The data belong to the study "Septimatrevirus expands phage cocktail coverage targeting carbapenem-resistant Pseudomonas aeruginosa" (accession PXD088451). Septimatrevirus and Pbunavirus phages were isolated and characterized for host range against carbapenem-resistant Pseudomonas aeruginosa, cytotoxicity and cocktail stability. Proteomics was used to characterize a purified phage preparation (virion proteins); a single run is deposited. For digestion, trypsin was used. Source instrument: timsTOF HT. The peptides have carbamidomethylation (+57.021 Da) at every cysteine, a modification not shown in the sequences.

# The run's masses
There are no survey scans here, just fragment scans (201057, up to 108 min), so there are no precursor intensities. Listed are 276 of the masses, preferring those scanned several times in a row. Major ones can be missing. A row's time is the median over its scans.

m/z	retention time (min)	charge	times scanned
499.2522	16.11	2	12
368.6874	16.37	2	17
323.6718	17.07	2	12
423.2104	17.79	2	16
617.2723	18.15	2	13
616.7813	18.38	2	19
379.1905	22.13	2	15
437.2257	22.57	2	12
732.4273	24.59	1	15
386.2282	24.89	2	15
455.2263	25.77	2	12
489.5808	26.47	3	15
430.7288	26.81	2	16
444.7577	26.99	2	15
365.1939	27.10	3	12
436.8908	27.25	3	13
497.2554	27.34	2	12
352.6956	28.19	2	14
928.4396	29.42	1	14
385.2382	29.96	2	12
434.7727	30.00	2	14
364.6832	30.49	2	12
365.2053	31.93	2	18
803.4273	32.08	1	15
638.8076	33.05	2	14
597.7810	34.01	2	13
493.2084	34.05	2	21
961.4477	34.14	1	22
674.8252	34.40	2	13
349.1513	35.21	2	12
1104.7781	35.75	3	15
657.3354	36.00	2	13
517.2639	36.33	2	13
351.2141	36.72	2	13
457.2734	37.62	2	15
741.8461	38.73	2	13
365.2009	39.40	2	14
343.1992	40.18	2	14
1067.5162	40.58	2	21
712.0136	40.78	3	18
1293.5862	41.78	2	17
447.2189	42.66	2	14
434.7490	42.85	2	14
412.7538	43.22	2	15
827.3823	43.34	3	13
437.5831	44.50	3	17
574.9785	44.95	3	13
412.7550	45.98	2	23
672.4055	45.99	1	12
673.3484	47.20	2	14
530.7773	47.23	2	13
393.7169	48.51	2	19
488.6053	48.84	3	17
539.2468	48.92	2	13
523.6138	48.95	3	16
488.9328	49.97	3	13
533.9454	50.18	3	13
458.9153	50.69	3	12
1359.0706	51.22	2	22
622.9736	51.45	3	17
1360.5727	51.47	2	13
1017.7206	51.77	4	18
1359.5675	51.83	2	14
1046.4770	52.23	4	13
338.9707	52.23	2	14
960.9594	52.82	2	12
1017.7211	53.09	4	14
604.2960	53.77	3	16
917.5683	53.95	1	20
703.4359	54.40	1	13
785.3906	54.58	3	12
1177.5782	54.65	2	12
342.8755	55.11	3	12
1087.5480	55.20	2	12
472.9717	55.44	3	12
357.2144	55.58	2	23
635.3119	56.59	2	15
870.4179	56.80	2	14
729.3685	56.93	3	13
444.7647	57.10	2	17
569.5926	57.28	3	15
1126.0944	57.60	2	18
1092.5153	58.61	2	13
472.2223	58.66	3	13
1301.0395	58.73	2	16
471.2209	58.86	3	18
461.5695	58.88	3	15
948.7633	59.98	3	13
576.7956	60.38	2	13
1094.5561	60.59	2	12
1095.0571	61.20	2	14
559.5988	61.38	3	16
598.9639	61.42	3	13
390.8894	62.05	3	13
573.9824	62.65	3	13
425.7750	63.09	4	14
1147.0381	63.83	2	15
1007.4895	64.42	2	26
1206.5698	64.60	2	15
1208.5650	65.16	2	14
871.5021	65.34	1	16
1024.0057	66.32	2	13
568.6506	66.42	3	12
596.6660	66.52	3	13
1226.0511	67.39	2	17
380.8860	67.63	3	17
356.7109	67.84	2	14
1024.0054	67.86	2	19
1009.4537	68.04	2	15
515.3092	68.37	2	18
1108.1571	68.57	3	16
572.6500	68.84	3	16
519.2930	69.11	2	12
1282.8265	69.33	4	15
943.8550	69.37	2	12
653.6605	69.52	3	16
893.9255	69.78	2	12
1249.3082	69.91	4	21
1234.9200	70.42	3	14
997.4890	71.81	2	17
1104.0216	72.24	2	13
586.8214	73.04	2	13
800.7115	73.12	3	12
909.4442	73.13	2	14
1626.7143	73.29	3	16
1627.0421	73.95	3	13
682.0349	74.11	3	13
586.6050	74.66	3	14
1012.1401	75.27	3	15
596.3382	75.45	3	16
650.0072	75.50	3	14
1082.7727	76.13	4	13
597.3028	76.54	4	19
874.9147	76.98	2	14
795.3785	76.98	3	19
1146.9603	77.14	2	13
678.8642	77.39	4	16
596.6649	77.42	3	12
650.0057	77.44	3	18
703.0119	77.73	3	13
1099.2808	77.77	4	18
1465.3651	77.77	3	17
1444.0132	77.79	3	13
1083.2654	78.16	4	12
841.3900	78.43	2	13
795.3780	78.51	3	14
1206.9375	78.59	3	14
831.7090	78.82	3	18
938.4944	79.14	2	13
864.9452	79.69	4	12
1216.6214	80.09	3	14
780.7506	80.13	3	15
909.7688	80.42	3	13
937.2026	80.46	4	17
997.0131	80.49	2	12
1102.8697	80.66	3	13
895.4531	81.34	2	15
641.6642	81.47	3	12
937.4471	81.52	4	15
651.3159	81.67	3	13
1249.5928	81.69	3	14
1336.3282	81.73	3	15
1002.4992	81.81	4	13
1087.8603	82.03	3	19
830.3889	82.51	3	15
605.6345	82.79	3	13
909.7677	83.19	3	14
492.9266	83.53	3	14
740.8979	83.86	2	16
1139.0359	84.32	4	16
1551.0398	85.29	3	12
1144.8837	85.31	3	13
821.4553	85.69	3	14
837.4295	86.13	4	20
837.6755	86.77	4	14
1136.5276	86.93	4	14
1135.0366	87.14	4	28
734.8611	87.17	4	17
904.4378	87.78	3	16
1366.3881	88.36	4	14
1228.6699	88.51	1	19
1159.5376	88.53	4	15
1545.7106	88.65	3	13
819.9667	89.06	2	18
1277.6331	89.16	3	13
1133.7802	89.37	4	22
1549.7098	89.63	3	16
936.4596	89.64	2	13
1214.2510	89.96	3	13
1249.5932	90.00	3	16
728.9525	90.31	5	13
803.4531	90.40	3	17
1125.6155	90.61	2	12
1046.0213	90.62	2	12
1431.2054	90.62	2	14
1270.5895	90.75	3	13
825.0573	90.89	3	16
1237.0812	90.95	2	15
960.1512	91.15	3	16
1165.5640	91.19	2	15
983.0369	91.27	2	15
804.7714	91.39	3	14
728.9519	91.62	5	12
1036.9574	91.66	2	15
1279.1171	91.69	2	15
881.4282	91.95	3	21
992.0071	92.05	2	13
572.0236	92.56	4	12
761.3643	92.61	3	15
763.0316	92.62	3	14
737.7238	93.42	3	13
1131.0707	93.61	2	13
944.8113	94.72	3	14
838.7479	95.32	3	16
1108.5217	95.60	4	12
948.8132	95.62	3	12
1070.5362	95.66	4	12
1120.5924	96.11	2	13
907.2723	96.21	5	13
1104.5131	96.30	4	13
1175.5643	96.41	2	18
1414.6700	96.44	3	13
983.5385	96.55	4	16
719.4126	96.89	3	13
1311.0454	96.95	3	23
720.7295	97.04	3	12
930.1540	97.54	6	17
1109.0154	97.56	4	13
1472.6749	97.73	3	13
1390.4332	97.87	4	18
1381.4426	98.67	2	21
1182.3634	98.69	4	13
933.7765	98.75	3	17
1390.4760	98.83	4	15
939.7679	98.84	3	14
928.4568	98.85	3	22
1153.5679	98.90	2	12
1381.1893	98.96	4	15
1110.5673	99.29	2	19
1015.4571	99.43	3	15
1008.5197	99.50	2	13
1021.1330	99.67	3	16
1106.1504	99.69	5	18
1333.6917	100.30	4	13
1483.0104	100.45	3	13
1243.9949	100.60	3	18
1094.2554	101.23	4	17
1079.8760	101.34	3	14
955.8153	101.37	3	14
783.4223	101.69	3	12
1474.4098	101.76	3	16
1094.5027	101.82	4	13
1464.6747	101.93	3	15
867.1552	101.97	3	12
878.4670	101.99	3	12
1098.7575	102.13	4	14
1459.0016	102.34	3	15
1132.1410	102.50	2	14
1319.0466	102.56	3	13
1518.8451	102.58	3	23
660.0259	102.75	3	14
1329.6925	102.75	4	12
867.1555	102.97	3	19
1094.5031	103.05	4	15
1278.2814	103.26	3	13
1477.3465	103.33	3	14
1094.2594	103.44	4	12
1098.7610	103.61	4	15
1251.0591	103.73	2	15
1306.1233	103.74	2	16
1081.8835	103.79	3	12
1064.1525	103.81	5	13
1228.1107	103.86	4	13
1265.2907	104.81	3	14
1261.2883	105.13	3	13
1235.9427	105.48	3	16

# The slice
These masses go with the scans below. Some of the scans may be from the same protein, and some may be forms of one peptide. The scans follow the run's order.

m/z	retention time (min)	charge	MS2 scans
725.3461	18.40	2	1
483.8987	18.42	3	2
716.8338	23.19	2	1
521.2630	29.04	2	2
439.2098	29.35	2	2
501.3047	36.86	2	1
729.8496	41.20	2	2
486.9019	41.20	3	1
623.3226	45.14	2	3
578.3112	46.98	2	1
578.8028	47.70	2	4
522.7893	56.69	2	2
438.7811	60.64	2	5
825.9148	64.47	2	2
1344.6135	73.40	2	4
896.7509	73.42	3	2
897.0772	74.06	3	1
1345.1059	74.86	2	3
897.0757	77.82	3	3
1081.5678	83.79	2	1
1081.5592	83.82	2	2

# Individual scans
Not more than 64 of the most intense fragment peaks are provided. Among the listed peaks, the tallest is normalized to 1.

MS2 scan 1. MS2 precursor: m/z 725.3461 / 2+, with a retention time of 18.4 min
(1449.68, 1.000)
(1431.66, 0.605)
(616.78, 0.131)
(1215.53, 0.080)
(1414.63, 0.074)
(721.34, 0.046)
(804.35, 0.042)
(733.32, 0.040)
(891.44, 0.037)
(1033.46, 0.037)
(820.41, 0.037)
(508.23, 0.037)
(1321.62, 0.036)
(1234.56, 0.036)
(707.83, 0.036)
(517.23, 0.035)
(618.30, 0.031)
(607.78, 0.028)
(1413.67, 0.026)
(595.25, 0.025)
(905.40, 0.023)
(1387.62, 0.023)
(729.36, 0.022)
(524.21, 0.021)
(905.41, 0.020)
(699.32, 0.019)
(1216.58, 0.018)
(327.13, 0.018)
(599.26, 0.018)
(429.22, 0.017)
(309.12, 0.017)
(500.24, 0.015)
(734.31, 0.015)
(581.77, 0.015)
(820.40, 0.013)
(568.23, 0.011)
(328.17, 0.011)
Top candidate: QSQNTAVDESDKK
Probability: 90%
Explained peaks:
1449.68,precursor
721.34,y6
891.44,y8
820.41,y7
1321.62,y12
729.36,b7
1216.58,y11-18
327.13,b3-17

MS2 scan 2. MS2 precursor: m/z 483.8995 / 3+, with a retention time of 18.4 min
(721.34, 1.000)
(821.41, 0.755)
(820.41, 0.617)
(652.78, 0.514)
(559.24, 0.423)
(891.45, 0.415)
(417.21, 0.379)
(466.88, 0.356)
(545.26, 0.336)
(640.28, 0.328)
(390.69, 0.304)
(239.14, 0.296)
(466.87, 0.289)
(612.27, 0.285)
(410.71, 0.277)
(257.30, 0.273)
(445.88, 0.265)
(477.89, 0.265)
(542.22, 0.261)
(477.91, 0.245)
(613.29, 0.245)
Same neutral mass as scan 1, at another charge and at about the same time. Shared peaks include scan 1's y6, y7 and y8.
Top candidate: QSQNTAVDESDKK
Probability: 90%
Explained peaks:
721.34,y6
820.41,y7
891.45,y8
545.26,y10-17^2
239.14,y4^2
612.27,b6-18
410.71,y7^2
477.89,precursor-18^3
542.22,b5-17

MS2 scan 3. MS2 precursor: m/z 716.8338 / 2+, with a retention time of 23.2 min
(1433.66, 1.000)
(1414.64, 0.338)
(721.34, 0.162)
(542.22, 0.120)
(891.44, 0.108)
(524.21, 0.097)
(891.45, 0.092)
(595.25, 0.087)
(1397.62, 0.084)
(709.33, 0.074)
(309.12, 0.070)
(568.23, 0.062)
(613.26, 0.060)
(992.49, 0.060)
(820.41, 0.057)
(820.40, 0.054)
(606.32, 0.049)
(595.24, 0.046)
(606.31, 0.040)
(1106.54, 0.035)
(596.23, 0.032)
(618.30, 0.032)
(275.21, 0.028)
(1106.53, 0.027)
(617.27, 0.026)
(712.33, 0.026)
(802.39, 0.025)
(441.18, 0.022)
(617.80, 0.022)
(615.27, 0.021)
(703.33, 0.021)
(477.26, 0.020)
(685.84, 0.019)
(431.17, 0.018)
Compared with scan 2, this peptide measures about 17.02 Da lighter. Shared peaks include that scan's y6, y7 and y8.
Top candidate: [Gln->pyro-Glu]-QSQNTAVDESDKK
Probability: 99%
Explained peaks:
721.34,y6
542.22,b5
891.44,y8
524.21,b5-18
595.25,b6-18
309.12,b3-18
613.26,b6
992.49,y9
820.41,y7
606.31,y5
1106.54,y10
596.23,b6-17
618.30,y11^2 13C
275.21,y2
712.33,b7
802.39,y7-18
441.18,b4
617.80,y11^2
703.33,y6-18
477.26,y4
431.17,int. VDES

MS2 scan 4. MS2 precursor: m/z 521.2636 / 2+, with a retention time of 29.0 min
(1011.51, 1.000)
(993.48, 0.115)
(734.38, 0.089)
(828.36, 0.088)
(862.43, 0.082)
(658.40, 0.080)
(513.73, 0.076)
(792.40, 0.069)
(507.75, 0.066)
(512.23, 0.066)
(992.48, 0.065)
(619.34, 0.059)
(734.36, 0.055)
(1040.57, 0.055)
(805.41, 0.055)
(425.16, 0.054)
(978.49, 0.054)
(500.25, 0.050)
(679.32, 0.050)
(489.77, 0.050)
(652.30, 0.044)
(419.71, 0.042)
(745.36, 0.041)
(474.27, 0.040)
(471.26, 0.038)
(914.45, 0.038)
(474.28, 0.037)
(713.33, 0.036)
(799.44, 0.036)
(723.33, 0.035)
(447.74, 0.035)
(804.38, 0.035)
Top candidate: no reliable match

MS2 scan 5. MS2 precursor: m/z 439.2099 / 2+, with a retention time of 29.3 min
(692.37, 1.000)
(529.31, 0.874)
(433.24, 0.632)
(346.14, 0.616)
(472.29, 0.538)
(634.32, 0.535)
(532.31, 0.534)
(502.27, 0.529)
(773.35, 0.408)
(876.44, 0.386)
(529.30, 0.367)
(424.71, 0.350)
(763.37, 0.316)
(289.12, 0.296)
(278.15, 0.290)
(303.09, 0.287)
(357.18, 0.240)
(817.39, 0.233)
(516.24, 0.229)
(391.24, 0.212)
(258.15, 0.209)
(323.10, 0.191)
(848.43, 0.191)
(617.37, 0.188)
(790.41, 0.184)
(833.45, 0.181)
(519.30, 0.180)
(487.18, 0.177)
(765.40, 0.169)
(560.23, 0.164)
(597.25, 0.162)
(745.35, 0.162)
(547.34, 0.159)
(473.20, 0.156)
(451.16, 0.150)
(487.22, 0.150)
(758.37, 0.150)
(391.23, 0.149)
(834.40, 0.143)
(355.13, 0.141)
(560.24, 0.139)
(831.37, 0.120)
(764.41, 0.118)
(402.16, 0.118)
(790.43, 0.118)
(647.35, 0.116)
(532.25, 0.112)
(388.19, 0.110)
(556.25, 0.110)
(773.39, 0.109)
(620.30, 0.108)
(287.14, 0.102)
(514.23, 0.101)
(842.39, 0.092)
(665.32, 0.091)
Top candidate: NEDQLMK
Probability: 90%
Explained peaks:
634.32,y5
502.27,y4-17
763.37,y6
278.15,y2
519.30,y4
487.18,b4
745.35,y6-18
391.23,y3

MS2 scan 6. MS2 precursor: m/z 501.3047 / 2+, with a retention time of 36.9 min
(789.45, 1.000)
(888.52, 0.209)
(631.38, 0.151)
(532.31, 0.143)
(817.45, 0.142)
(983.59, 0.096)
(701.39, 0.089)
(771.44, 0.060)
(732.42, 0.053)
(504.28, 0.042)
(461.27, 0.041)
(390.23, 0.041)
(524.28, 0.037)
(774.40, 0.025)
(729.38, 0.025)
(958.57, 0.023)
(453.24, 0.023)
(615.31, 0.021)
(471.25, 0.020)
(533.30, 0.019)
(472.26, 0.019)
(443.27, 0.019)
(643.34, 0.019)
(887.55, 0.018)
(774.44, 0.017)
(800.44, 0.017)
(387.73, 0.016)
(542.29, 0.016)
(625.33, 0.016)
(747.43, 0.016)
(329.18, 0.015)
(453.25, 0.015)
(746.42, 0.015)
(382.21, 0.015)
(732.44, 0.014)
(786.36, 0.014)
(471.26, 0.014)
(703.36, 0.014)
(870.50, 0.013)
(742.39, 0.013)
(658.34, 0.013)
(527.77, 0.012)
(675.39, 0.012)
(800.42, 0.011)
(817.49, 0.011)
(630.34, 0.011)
Top candidate: IVGTVAAAATK
Probability: 99%
Explained peaks:
789.45,y9
888.52,y10
631.38,y7
532.31,y6
771.44,y9-18
732.42,y8
461.27,y5
390.23,y4
443.27,y5-18
329.18,int. GTVA
870.50,y10-18

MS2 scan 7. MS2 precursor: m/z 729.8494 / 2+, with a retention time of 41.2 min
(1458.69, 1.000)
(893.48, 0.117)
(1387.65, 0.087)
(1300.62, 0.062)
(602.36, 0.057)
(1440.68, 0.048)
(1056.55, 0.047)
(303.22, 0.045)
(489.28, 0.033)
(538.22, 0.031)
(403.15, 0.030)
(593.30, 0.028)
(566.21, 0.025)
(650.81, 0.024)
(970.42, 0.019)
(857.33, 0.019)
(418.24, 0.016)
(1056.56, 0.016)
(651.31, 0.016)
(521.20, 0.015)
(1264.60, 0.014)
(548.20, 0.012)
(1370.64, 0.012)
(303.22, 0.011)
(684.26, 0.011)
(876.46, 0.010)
Top candidate: ASDEYYQLADKR
Probability: 99%
Explained peaks:
1458.69,precursor
893.48,y7
1387.65,y11
1300.62,y10
602.36,y5
1056.55,y8
303.22,y2
489.28,y4
538.22,a5
403.15,b4
593.30,y9^2
566.21,b5
650.81,y10^2
970.42,b8
857.33,b7
418.24,y3
548.20,b5-18
1370.64,y11-17
876.46,y7-17

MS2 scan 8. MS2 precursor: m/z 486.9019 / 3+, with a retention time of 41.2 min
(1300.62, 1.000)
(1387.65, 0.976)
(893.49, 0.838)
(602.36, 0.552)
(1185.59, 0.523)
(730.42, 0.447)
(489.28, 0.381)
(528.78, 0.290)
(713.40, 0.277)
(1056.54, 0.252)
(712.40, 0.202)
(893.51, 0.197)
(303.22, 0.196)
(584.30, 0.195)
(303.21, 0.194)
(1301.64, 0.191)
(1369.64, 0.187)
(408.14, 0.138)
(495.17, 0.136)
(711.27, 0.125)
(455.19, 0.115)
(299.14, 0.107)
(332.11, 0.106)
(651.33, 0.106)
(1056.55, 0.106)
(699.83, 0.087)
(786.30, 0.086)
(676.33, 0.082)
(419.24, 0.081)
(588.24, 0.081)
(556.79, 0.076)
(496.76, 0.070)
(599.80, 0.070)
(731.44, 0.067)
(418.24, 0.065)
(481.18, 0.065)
Same neutral mass as scan 7, in a different charge state and at about the same time. Shared peaks include that scan's y2, y3, y4, y5, y7, y8, y10 and y11.
Top candidate: ASDEYYQLADKR
Probability: 99%
Explained peaks:
1300.62,y10
1387.65,y11
893.49,y7
602.36,y5
1185.59,y9
730.42,y6
489.28,y4
528.78,y8^2
713.40,y6-17
712.40,y6-18
303.22,y2
584.30,y9-18^2
1369.64,y11-18
711.27,b6-18
455.19,int. YYQ
332.11,int. SDE
1056.55,y8
418.24,y3

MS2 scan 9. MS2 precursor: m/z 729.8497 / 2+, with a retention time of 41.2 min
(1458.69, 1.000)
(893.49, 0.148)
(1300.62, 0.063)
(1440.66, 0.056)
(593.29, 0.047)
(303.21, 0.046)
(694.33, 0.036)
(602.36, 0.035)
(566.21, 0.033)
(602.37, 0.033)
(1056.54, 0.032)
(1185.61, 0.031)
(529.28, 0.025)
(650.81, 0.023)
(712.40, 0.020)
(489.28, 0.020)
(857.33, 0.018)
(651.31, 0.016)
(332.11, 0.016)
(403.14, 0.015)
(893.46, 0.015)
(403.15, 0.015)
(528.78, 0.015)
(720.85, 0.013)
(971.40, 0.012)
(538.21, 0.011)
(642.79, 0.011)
Same precursor as scan 7 and at about the same time. Shared peaks include that scan's y2, y4, y5, y7, y8, y9^2, y10 and y10^2.
Top candidate: ASDEYYQLADKR
Probability: 99%
Explained peaks:
1458.69,precursor
893.49,y7
1300.62,y10
593.29,y9^2
303.21,y2
694.33,y11^2
566.21,b5
602.37,y5
1056.54,y8
1185.61,y9
650.81,y10^2
712.40,y6-18
489.28,y4
857.33,b7
332.11,int. SDE
403.14,b4
528.78,y8^2
720.85,precursor-18^2
538.21,a5
642.79,b11^2

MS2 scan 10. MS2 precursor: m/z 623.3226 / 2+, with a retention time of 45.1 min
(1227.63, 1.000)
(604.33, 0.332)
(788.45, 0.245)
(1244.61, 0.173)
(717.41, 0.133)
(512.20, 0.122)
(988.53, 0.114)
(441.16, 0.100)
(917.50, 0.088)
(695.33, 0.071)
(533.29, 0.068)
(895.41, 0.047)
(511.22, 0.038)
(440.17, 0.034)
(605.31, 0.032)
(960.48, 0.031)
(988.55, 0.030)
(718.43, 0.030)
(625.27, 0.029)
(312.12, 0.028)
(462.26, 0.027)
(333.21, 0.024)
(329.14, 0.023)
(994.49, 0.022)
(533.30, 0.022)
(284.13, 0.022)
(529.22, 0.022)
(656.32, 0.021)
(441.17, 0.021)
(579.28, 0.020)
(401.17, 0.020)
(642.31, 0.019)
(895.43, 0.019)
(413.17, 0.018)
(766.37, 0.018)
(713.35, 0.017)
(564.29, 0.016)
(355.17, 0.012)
Top candidate: QEAEAIAAEVSK
Probability: 99%
Explained peaks:
604.33,y6
788.45,y8
717.41,y7
512.20,b5-17
988.53,y10
441.16,b4-17
917.50,y9
695.33,b7-18
533.29,y5
895.41,b9-18
511.22,b5-18
440.17,b4-18
312.12,b3-17
462.26,y4
333.21,y3
329.14,b3
994.49,b10-18
529.22,b5
401.17,int. EAEA
642.31,b6
766.37,b8-18
713.35,b7

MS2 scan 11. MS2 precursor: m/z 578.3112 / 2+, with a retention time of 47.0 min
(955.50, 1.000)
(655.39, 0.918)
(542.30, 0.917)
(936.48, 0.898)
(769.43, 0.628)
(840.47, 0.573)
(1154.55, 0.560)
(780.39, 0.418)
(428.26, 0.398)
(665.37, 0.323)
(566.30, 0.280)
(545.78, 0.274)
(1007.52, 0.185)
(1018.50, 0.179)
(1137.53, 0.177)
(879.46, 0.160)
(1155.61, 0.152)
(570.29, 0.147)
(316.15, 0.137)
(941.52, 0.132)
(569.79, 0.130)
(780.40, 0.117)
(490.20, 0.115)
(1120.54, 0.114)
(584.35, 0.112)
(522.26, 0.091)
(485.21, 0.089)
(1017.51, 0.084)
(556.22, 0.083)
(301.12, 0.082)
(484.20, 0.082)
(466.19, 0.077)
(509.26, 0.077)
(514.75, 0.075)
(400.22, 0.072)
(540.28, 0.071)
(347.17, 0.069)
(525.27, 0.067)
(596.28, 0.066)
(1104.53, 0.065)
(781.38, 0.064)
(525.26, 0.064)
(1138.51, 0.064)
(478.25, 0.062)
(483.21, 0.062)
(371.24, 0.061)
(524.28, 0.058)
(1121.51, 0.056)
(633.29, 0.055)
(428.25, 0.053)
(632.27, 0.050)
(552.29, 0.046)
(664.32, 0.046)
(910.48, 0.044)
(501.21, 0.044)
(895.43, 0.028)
Top candidate: SLDANLNGPVR
Probability: 99%
Explained peaks:
955.50,y9
655.39,y6
542.30,y5
769.43,y7
840.47,y8
428.26,y4
1155.61,precursor
570.29,precursor-17^2 13C
316.15,b3
569.79,precursor-17^2
484.20,b5-17
525.27,y5-17
478.25,y9^2
483.21,b5-18
371.24,y3
Probably co-isolated: M[Oxidation]AGVDVGSFQK/2 at m/z 577.78, with y5 566.30, y7 780.39, y8 879.46, y9 936.48, y10 1007.52

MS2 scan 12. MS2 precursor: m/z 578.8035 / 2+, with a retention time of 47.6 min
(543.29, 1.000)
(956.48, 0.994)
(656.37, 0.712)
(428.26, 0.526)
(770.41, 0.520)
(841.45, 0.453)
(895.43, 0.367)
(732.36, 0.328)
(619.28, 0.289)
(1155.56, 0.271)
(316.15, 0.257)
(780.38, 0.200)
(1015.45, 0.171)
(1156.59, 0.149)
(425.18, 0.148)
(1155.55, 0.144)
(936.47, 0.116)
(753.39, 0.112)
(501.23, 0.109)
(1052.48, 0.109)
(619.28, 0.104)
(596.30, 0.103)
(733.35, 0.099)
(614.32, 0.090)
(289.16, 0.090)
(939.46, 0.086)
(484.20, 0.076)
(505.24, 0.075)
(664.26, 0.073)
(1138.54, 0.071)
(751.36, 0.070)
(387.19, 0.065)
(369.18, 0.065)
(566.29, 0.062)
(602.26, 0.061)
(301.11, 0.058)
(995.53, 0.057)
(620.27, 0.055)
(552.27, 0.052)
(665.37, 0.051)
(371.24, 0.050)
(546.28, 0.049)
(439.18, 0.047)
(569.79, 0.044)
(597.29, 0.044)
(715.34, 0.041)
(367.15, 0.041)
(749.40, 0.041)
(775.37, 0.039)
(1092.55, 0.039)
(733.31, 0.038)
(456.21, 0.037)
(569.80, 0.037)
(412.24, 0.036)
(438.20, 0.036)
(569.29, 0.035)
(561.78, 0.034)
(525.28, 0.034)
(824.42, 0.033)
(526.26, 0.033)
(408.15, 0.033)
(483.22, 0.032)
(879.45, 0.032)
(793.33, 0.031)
Compared with scan 11, the neutral mass is about 0.98 Da heavier. Recurring here: that scan's b3, y3 and y4. Moved by the same mass: that scan's y5 to 543.29, y6 to 656.37, y7 to 770.41, y8 to 841.45, y9 to 956.48.
Top candidate: SLDANLN[Deamidated]GPVR
Probability: 99%
Explained peaks:
543.29,y5
956.48,y9
656.37,y6
428.26,y4
770.41,y7
841.45,y8
316.15,b3
1156.59,precursor
753.39,y7-17
501.23,b5
596.30,b6-18
614.32,b6
939.46,y9-17
484.20,b5-17
387.19,b4
369.18,b4-18
301.11,int. DAN
371.24,y3
569.79,precursor-18^2
597.29,b6-17
824.42,y8-17
526.26,y5-17
483.22,b5-18

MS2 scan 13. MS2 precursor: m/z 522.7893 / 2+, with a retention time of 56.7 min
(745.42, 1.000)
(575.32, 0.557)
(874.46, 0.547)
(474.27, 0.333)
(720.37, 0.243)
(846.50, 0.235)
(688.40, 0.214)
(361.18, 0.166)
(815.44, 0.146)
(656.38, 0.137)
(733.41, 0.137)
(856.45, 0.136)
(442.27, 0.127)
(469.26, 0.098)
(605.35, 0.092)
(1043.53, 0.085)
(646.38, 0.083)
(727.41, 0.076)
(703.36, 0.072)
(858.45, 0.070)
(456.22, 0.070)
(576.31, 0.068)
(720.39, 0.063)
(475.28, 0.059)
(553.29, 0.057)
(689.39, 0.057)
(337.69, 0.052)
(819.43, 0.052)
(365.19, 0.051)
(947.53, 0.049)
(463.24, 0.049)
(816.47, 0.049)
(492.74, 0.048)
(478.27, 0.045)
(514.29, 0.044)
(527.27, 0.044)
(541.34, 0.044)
Top candidate: GLEGLTLEGR
Probability: 99%
Explained peaks:
745.42,y7
575.32,y5
874.46,y8
474.27,y4
688.40,y6
361.18,y3
856.45,y8-18
727.41,y7-18
553.29,b6-18

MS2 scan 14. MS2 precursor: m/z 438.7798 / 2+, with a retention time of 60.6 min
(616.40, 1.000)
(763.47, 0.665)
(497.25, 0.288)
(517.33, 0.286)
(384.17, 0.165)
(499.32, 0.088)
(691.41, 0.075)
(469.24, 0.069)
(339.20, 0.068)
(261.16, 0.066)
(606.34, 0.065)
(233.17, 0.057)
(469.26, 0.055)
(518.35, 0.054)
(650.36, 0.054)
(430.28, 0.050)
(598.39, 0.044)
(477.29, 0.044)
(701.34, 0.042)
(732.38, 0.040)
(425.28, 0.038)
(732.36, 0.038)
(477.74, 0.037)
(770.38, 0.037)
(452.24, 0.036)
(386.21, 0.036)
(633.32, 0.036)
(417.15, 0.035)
Top candidate: no peptide assigned

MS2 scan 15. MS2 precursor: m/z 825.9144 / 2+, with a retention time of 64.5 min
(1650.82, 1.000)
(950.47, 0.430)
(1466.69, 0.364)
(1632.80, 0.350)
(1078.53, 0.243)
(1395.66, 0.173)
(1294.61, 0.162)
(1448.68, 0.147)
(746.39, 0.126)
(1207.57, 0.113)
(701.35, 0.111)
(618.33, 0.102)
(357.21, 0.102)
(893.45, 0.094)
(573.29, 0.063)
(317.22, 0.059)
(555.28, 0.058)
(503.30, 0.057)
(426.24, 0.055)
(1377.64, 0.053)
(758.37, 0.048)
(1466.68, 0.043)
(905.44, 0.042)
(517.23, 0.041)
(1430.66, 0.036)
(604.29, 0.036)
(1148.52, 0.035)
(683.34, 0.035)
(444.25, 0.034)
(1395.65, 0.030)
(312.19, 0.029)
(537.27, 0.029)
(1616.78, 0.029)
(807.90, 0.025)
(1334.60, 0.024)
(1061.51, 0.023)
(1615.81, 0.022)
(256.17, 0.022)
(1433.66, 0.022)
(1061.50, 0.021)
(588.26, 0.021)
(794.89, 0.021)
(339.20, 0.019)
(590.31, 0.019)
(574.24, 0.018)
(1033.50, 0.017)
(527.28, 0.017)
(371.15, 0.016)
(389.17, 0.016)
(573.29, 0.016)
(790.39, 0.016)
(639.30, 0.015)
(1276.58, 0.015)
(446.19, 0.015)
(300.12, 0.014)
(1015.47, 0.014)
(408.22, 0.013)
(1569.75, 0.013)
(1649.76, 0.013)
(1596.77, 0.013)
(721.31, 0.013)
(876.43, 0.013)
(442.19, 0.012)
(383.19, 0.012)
Top candidate: AIATSEQGFQDWVAK
Probability: 99%
Explained peaks:
1650.82,precursor
950.47,y8
1466.69,y13
1078.53,y9
1395.66,y12
1294.61,y11
1448.68,y13-18
746.39,y6
1207.57,y10
701.35,b7
618.33,y5
357.21,b4
893.45,y7
573.29,b6
317.22,y3
555.28,b6-18
503.30,y4
426.24,b5-18
1377.64,y12-18
758.37,b8
905.44,b9
604.29,y10^2
1148.52,b11
683.34,b7-18
444.25,b5
1334.60,b12
256.17,b3
1433.66,b13
1061.50,y9-17
339.20,b4-18
1033.50,b10
389.17,int. ATSE
790.39,y14^2
446.19,int. TSEQ
876.43,y7-17

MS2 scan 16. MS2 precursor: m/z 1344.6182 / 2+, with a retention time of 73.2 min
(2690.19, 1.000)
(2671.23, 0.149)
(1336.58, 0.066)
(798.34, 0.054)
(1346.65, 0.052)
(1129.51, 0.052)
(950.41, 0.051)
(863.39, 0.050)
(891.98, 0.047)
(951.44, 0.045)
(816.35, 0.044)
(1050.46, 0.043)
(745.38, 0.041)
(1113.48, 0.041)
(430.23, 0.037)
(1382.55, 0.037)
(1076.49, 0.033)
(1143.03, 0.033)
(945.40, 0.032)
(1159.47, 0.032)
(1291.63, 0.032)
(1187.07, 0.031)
Top candidate: NGSGAGGDSIFLANSVQYSDFNGPGEK
Probability: 90%
Explained peaks:
798.34,b10-18
1129.51,b13-18
950.41,y9
863.39,y8
816.35,b10
1113.48,y10
430.23,y4
1076.49,b12
1143.03,y22-17^2
945.40,b11-18
1187.07,y23^2

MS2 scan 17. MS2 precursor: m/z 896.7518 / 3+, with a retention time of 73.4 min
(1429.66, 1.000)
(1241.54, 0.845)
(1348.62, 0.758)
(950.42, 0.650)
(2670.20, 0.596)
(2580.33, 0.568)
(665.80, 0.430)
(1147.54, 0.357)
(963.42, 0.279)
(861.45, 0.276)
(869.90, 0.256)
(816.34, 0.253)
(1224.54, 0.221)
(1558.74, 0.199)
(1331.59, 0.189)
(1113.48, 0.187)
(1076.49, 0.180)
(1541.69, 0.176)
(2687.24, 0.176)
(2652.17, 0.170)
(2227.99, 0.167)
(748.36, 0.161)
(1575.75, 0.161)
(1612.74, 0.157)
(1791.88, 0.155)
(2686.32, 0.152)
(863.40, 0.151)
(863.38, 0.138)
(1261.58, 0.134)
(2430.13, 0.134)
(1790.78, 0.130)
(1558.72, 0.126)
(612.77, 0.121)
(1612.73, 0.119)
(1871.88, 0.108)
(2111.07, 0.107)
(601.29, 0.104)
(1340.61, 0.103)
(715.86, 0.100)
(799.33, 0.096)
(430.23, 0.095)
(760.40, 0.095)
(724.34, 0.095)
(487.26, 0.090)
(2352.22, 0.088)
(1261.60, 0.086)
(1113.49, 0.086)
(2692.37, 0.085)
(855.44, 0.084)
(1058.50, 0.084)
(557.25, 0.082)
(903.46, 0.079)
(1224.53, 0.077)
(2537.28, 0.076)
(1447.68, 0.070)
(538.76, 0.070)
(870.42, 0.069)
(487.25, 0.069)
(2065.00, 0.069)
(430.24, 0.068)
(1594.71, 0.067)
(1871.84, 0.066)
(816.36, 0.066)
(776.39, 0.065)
The same neutral mass as scan 16, in a different charge state and at about the same time. The peaks in common include that scan's b10, b12, y4, y8, y9 and y10.
Top candidate: NGSGAGGDSIFLANSVQYSDFNGPGEK
Probability: 99%
Explained peaks:
1429.66,b16-18
1241.54,y11
1348.62,b15
950.42,y9
1147.54,b13
963.42,b11
816.34,b10
1331.59,b15-17
1076.49,b12
1541.69,y14
2227.99,y21-17
748.36,y7
1575.75,b17
863.40,y16^2
863.38,y8
1261.58,b14
2430.13,y24
1558.72,b17-17
1612.73,y15
601.29,y6
1340.61,y12
799.33,b10-17
430.23,y4
1113.49,y10
1058.50,b12-18
557.25,y10^2
1224.53,y11-17
1447.68,b16
487.25,y5
1594.71,y15-18

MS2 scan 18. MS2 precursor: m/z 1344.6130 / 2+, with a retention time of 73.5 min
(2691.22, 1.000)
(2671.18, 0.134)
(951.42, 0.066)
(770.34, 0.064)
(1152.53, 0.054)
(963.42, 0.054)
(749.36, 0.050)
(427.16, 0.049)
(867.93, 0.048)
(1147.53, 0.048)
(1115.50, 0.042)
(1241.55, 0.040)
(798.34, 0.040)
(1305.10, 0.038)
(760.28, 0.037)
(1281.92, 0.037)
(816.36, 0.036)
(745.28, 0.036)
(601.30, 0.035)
The same neutral mass as scan 17, in a different charge state and at about the same time. Recurring here: scan 17's b10, b11, b13, y6 and y11.
Top candidate: NGSGAGGDSIFLANSVQYSDFNGPGEK
Probability: 60%
Explained peaks:
963.42,b11
427.16,b6-17
1147.53,b13
1241.55,y11
798.34,b10-18
816.36,b10
601.30,y6

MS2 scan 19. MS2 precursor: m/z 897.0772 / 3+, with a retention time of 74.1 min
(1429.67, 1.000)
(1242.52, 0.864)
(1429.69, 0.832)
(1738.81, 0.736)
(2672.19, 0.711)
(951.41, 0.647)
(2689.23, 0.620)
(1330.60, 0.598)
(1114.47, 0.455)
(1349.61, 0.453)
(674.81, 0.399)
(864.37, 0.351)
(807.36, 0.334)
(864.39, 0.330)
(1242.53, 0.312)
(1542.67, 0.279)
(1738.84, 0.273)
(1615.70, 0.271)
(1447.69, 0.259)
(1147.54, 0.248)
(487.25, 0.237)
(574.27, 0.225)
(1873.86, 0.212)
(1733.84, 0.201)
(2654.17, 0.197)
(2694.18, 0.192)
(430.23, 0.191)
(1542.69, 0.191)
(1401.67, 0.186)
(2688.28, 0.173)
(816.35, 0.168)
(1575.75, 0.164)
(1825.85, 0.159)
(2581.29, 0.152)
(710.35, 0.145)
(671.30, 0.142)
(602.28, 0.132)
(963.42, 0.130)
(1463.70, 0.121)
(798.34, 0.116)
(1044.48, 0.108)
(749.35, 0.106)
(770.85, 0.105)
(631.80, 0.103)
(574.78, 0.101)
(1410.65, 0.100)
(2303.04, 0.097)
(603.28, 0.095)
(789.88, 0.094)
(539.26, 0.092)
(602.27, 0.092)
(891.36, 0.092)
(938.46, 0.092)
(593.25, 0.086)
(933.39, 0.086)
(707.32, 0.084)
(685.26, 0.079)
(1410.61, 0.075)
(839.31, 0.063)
Relative to scan 17, the neutral mass is about 0.98 Da heavier. Recurring here: scan 17's b10, b11, b13, b16, b17, y4 and y5. Shifted by that mass: scan 17's y7 to 749.35, y8 to 864.37, y9 to 951.41, y10 to 1114.47, y11 to 1242.52.
Top candidate: NGSGAGGDSIFLANSVQYSDFN[Deamidated]GPGEK
Probability: 99%
Explained peaks:
1429.67,b16-18
1242.52,y11
1738.81,b18
951.41,y9
1330.60,b15-18
1114.47,y10
864.37,y8
807.36,y15^2
1542.67,y14
1447.69,b16
1147.54,b13
487.25,y5
1873.86,y17
430.23,y4
816.35,b10
1575.75,b17
1825.85,b19
671.30,y12^2
602.28,y6
963.42,b11
798.34,b10-18
749.35,y7
2303.04,y22
933.39,y9-18
685.26,b9-18
1410.61,y13-18

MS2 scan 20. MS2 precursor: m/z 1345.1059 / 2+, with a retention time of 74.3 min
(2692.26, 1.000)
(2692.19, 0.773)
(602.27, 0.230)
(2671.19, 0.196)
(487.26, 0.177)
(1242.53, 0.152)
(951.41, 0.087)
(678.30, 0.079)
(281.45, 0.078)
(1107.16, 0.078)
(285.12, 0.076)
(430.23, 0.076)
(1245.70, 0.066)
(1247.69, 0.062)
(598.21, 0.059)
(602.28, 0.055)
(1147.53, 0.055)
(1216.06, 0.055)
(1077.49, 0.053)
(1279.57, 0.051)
The same neutral mass as scan 19, in a different charge state and at about the same time. The peaks in common include that scan's b13, y4, y5, y6, y9 and y11.
Top candidate: NGSGAGGDSIFLANSVQYSDFN[Deamidated]GPGEK
Probability: 90%
Explained peaks:
487.26,y5
1242.53,y11
951.41,y9
430.23,y4
602.28,y6
1147.53,b13
1216.06,y24^2
1279.57,y26-17^2

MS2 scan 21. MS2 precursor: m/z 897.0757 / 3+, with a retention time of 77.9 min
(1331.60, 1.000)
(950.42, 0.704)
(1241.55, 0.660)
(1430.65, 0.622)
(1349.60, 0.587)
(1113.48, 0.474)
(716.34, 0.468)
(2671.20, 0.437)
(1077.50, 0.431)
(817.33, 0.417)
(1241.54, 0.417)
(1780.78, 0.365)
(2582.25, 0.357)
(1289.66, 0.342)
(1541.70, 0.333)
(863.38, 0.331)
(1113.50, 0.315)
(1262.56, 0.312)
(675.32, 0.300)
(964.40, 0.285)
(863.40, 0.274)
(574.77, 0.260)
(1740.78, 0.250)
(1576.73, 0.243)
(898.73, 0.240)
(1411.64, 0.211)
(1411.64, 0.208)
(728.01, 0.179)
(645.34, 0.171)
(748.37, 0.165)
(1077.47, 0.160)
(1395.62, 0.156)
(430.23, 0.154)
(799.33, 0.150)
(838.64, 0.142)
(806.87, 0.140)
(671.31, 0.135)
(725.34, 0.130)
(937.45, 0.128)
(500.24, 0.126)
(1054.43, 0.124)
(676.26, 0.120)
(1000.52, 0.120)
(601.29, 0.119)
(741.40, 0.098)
Relative to scan 17, the neutral mass is about 0.97 Da heavier. The peaks in common include that scan's y4, y6, y7, y8, y9, y10, y11 and y14. Moved by the same mass: that scan's b10 to 817.33, b11 to 964.40, b14 to 1262.56, b15 to 1349.60, b17 to 1576.73.
Top candidate: N[Deamidated]GSGAGGDSIFLANSVQYSDFNGPGEK
Probability: 95%
Explained peaks:
1331.60,b15-18
950.42,y9
1430.65,b16-18
1349.60,b15
1113.48,y10
1077.50,b12
817.33,b10
1241.54,y11
1541.70,y14
1262.56,b14
964.40,b11
863.40,y8
1576.73,b17
748.37,y7
430.23,y4
799.33,b10-18
806.87,y15^2
601.29,y6

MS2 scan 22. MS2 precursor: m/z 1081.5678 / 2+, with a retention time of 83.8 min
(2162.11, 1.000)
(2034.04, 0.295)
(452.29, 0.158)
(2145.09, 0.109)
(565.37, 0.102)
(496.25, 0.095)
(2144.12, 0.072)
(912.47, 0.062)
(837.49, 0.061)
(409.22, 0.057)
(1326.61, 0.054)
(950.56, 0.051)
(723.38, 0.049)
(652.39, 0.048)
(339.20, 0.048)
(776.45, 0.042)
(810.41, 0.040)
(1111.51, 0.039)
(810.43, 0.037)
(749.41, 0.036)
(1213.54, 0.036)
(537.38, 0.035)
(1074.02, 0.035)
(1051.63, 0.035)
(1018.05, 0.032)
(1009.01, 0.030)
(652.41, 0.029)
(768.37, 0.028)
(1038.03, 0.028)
Top candidate: GAPLLLSNALTDDASNLSYAR
Probability: 99%
Explained peaks:
2162.11,precursor
2034.04,y19
452.29,b5
565.37,b6
496.25,y4
912.47,y17^2
837.49,b9
409.22,y3
950.56,b10
723.38,y6
339.20,b4
810.41,y7
1111.51,y10
749.41,b8-17
537.38,a6
1051.63,b11
1009.01,y19-17^2
652.41,b7

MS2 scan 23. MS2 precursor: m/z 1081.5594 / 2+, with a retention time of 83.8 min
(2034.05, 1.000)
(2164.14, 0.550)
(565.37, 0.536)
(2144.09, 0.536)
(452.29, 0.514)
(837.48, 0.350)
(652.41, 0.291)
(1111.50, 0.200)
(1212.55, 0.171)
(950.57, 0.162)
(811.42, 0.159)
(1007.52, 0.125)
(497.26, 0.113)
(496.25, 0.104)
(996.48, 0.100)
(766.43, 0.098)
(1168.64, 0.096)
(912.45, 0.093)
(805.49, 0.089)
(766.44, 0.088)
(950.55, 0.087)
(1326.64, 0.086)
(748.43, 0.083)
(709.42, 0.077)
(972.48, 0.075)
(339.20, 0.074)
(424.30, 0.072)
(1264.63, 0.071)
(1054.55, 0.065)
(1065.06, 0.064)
Same precursor as scan 22 and at about the same time. Recurring here: that scan's b6, b7, b9, b10, y4, y10, y17^2 and y19.
Top candidate: GAPLLLSNALTDDASNLSYAR
Probability: 99%
Explained peaks:
2034.05,y19
565.37,b6
452.29,b5
837.48,b9
652.41,b7
1111.50,y10
1212.55,y11
950.57,b10
496.25,y4
996.48,y9
912.45,y17^2
766.44,b8
748.43,b8-18
339.20,b4
1264.63,b13-17

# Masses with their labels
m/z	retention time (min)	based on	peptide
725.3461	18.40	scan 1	QSQNTAVDESDKK
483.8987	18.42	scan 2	QSQNTAVDESDKK
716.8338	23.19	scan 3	[Gln->pyro-Glu]-QSQNTAVDESDKK
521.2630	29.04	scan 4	unknown
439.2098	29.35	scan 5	NEDQLMK
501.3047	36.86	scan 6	IVGTVAAAATK
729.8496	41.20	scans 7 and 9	ASDEYYQLADKR
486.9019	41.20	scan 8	ASDEYYQLADKR
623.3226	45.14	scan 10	QEAEAIAAEVSK
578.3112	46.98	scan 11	SLDANLNGPVR
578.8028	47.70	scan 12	SLDANLN[Deamidated]GPVR
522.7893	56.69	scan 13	GLEGLTLEGR
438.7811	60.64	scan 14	unknown
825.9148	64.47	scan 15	AIATSEQGFQDWVAK
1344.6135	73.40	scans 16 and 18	NGSGAGGDSIFLANSVQYSDFNGPGEK
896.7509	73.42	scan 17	NGSGAGGDSIFLANSVQYSDFNGPGEK
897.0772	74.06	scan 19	NGSGAGGDSIFLANSVQYSDFN[Deamidated]GPGEK
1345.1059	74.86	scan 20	NGSGAGGDSIFLANSVQYSDFN[Deamidated]GPGEK
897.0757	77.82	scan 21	N[Deamidated]GSGAGGDSIFLANSVQYSDFNGPGEK
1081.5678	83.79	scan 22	GAPLLLSNALTDDASNLSYAR
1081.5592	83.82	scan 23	GAPLLLSNALTDDASNLSYAR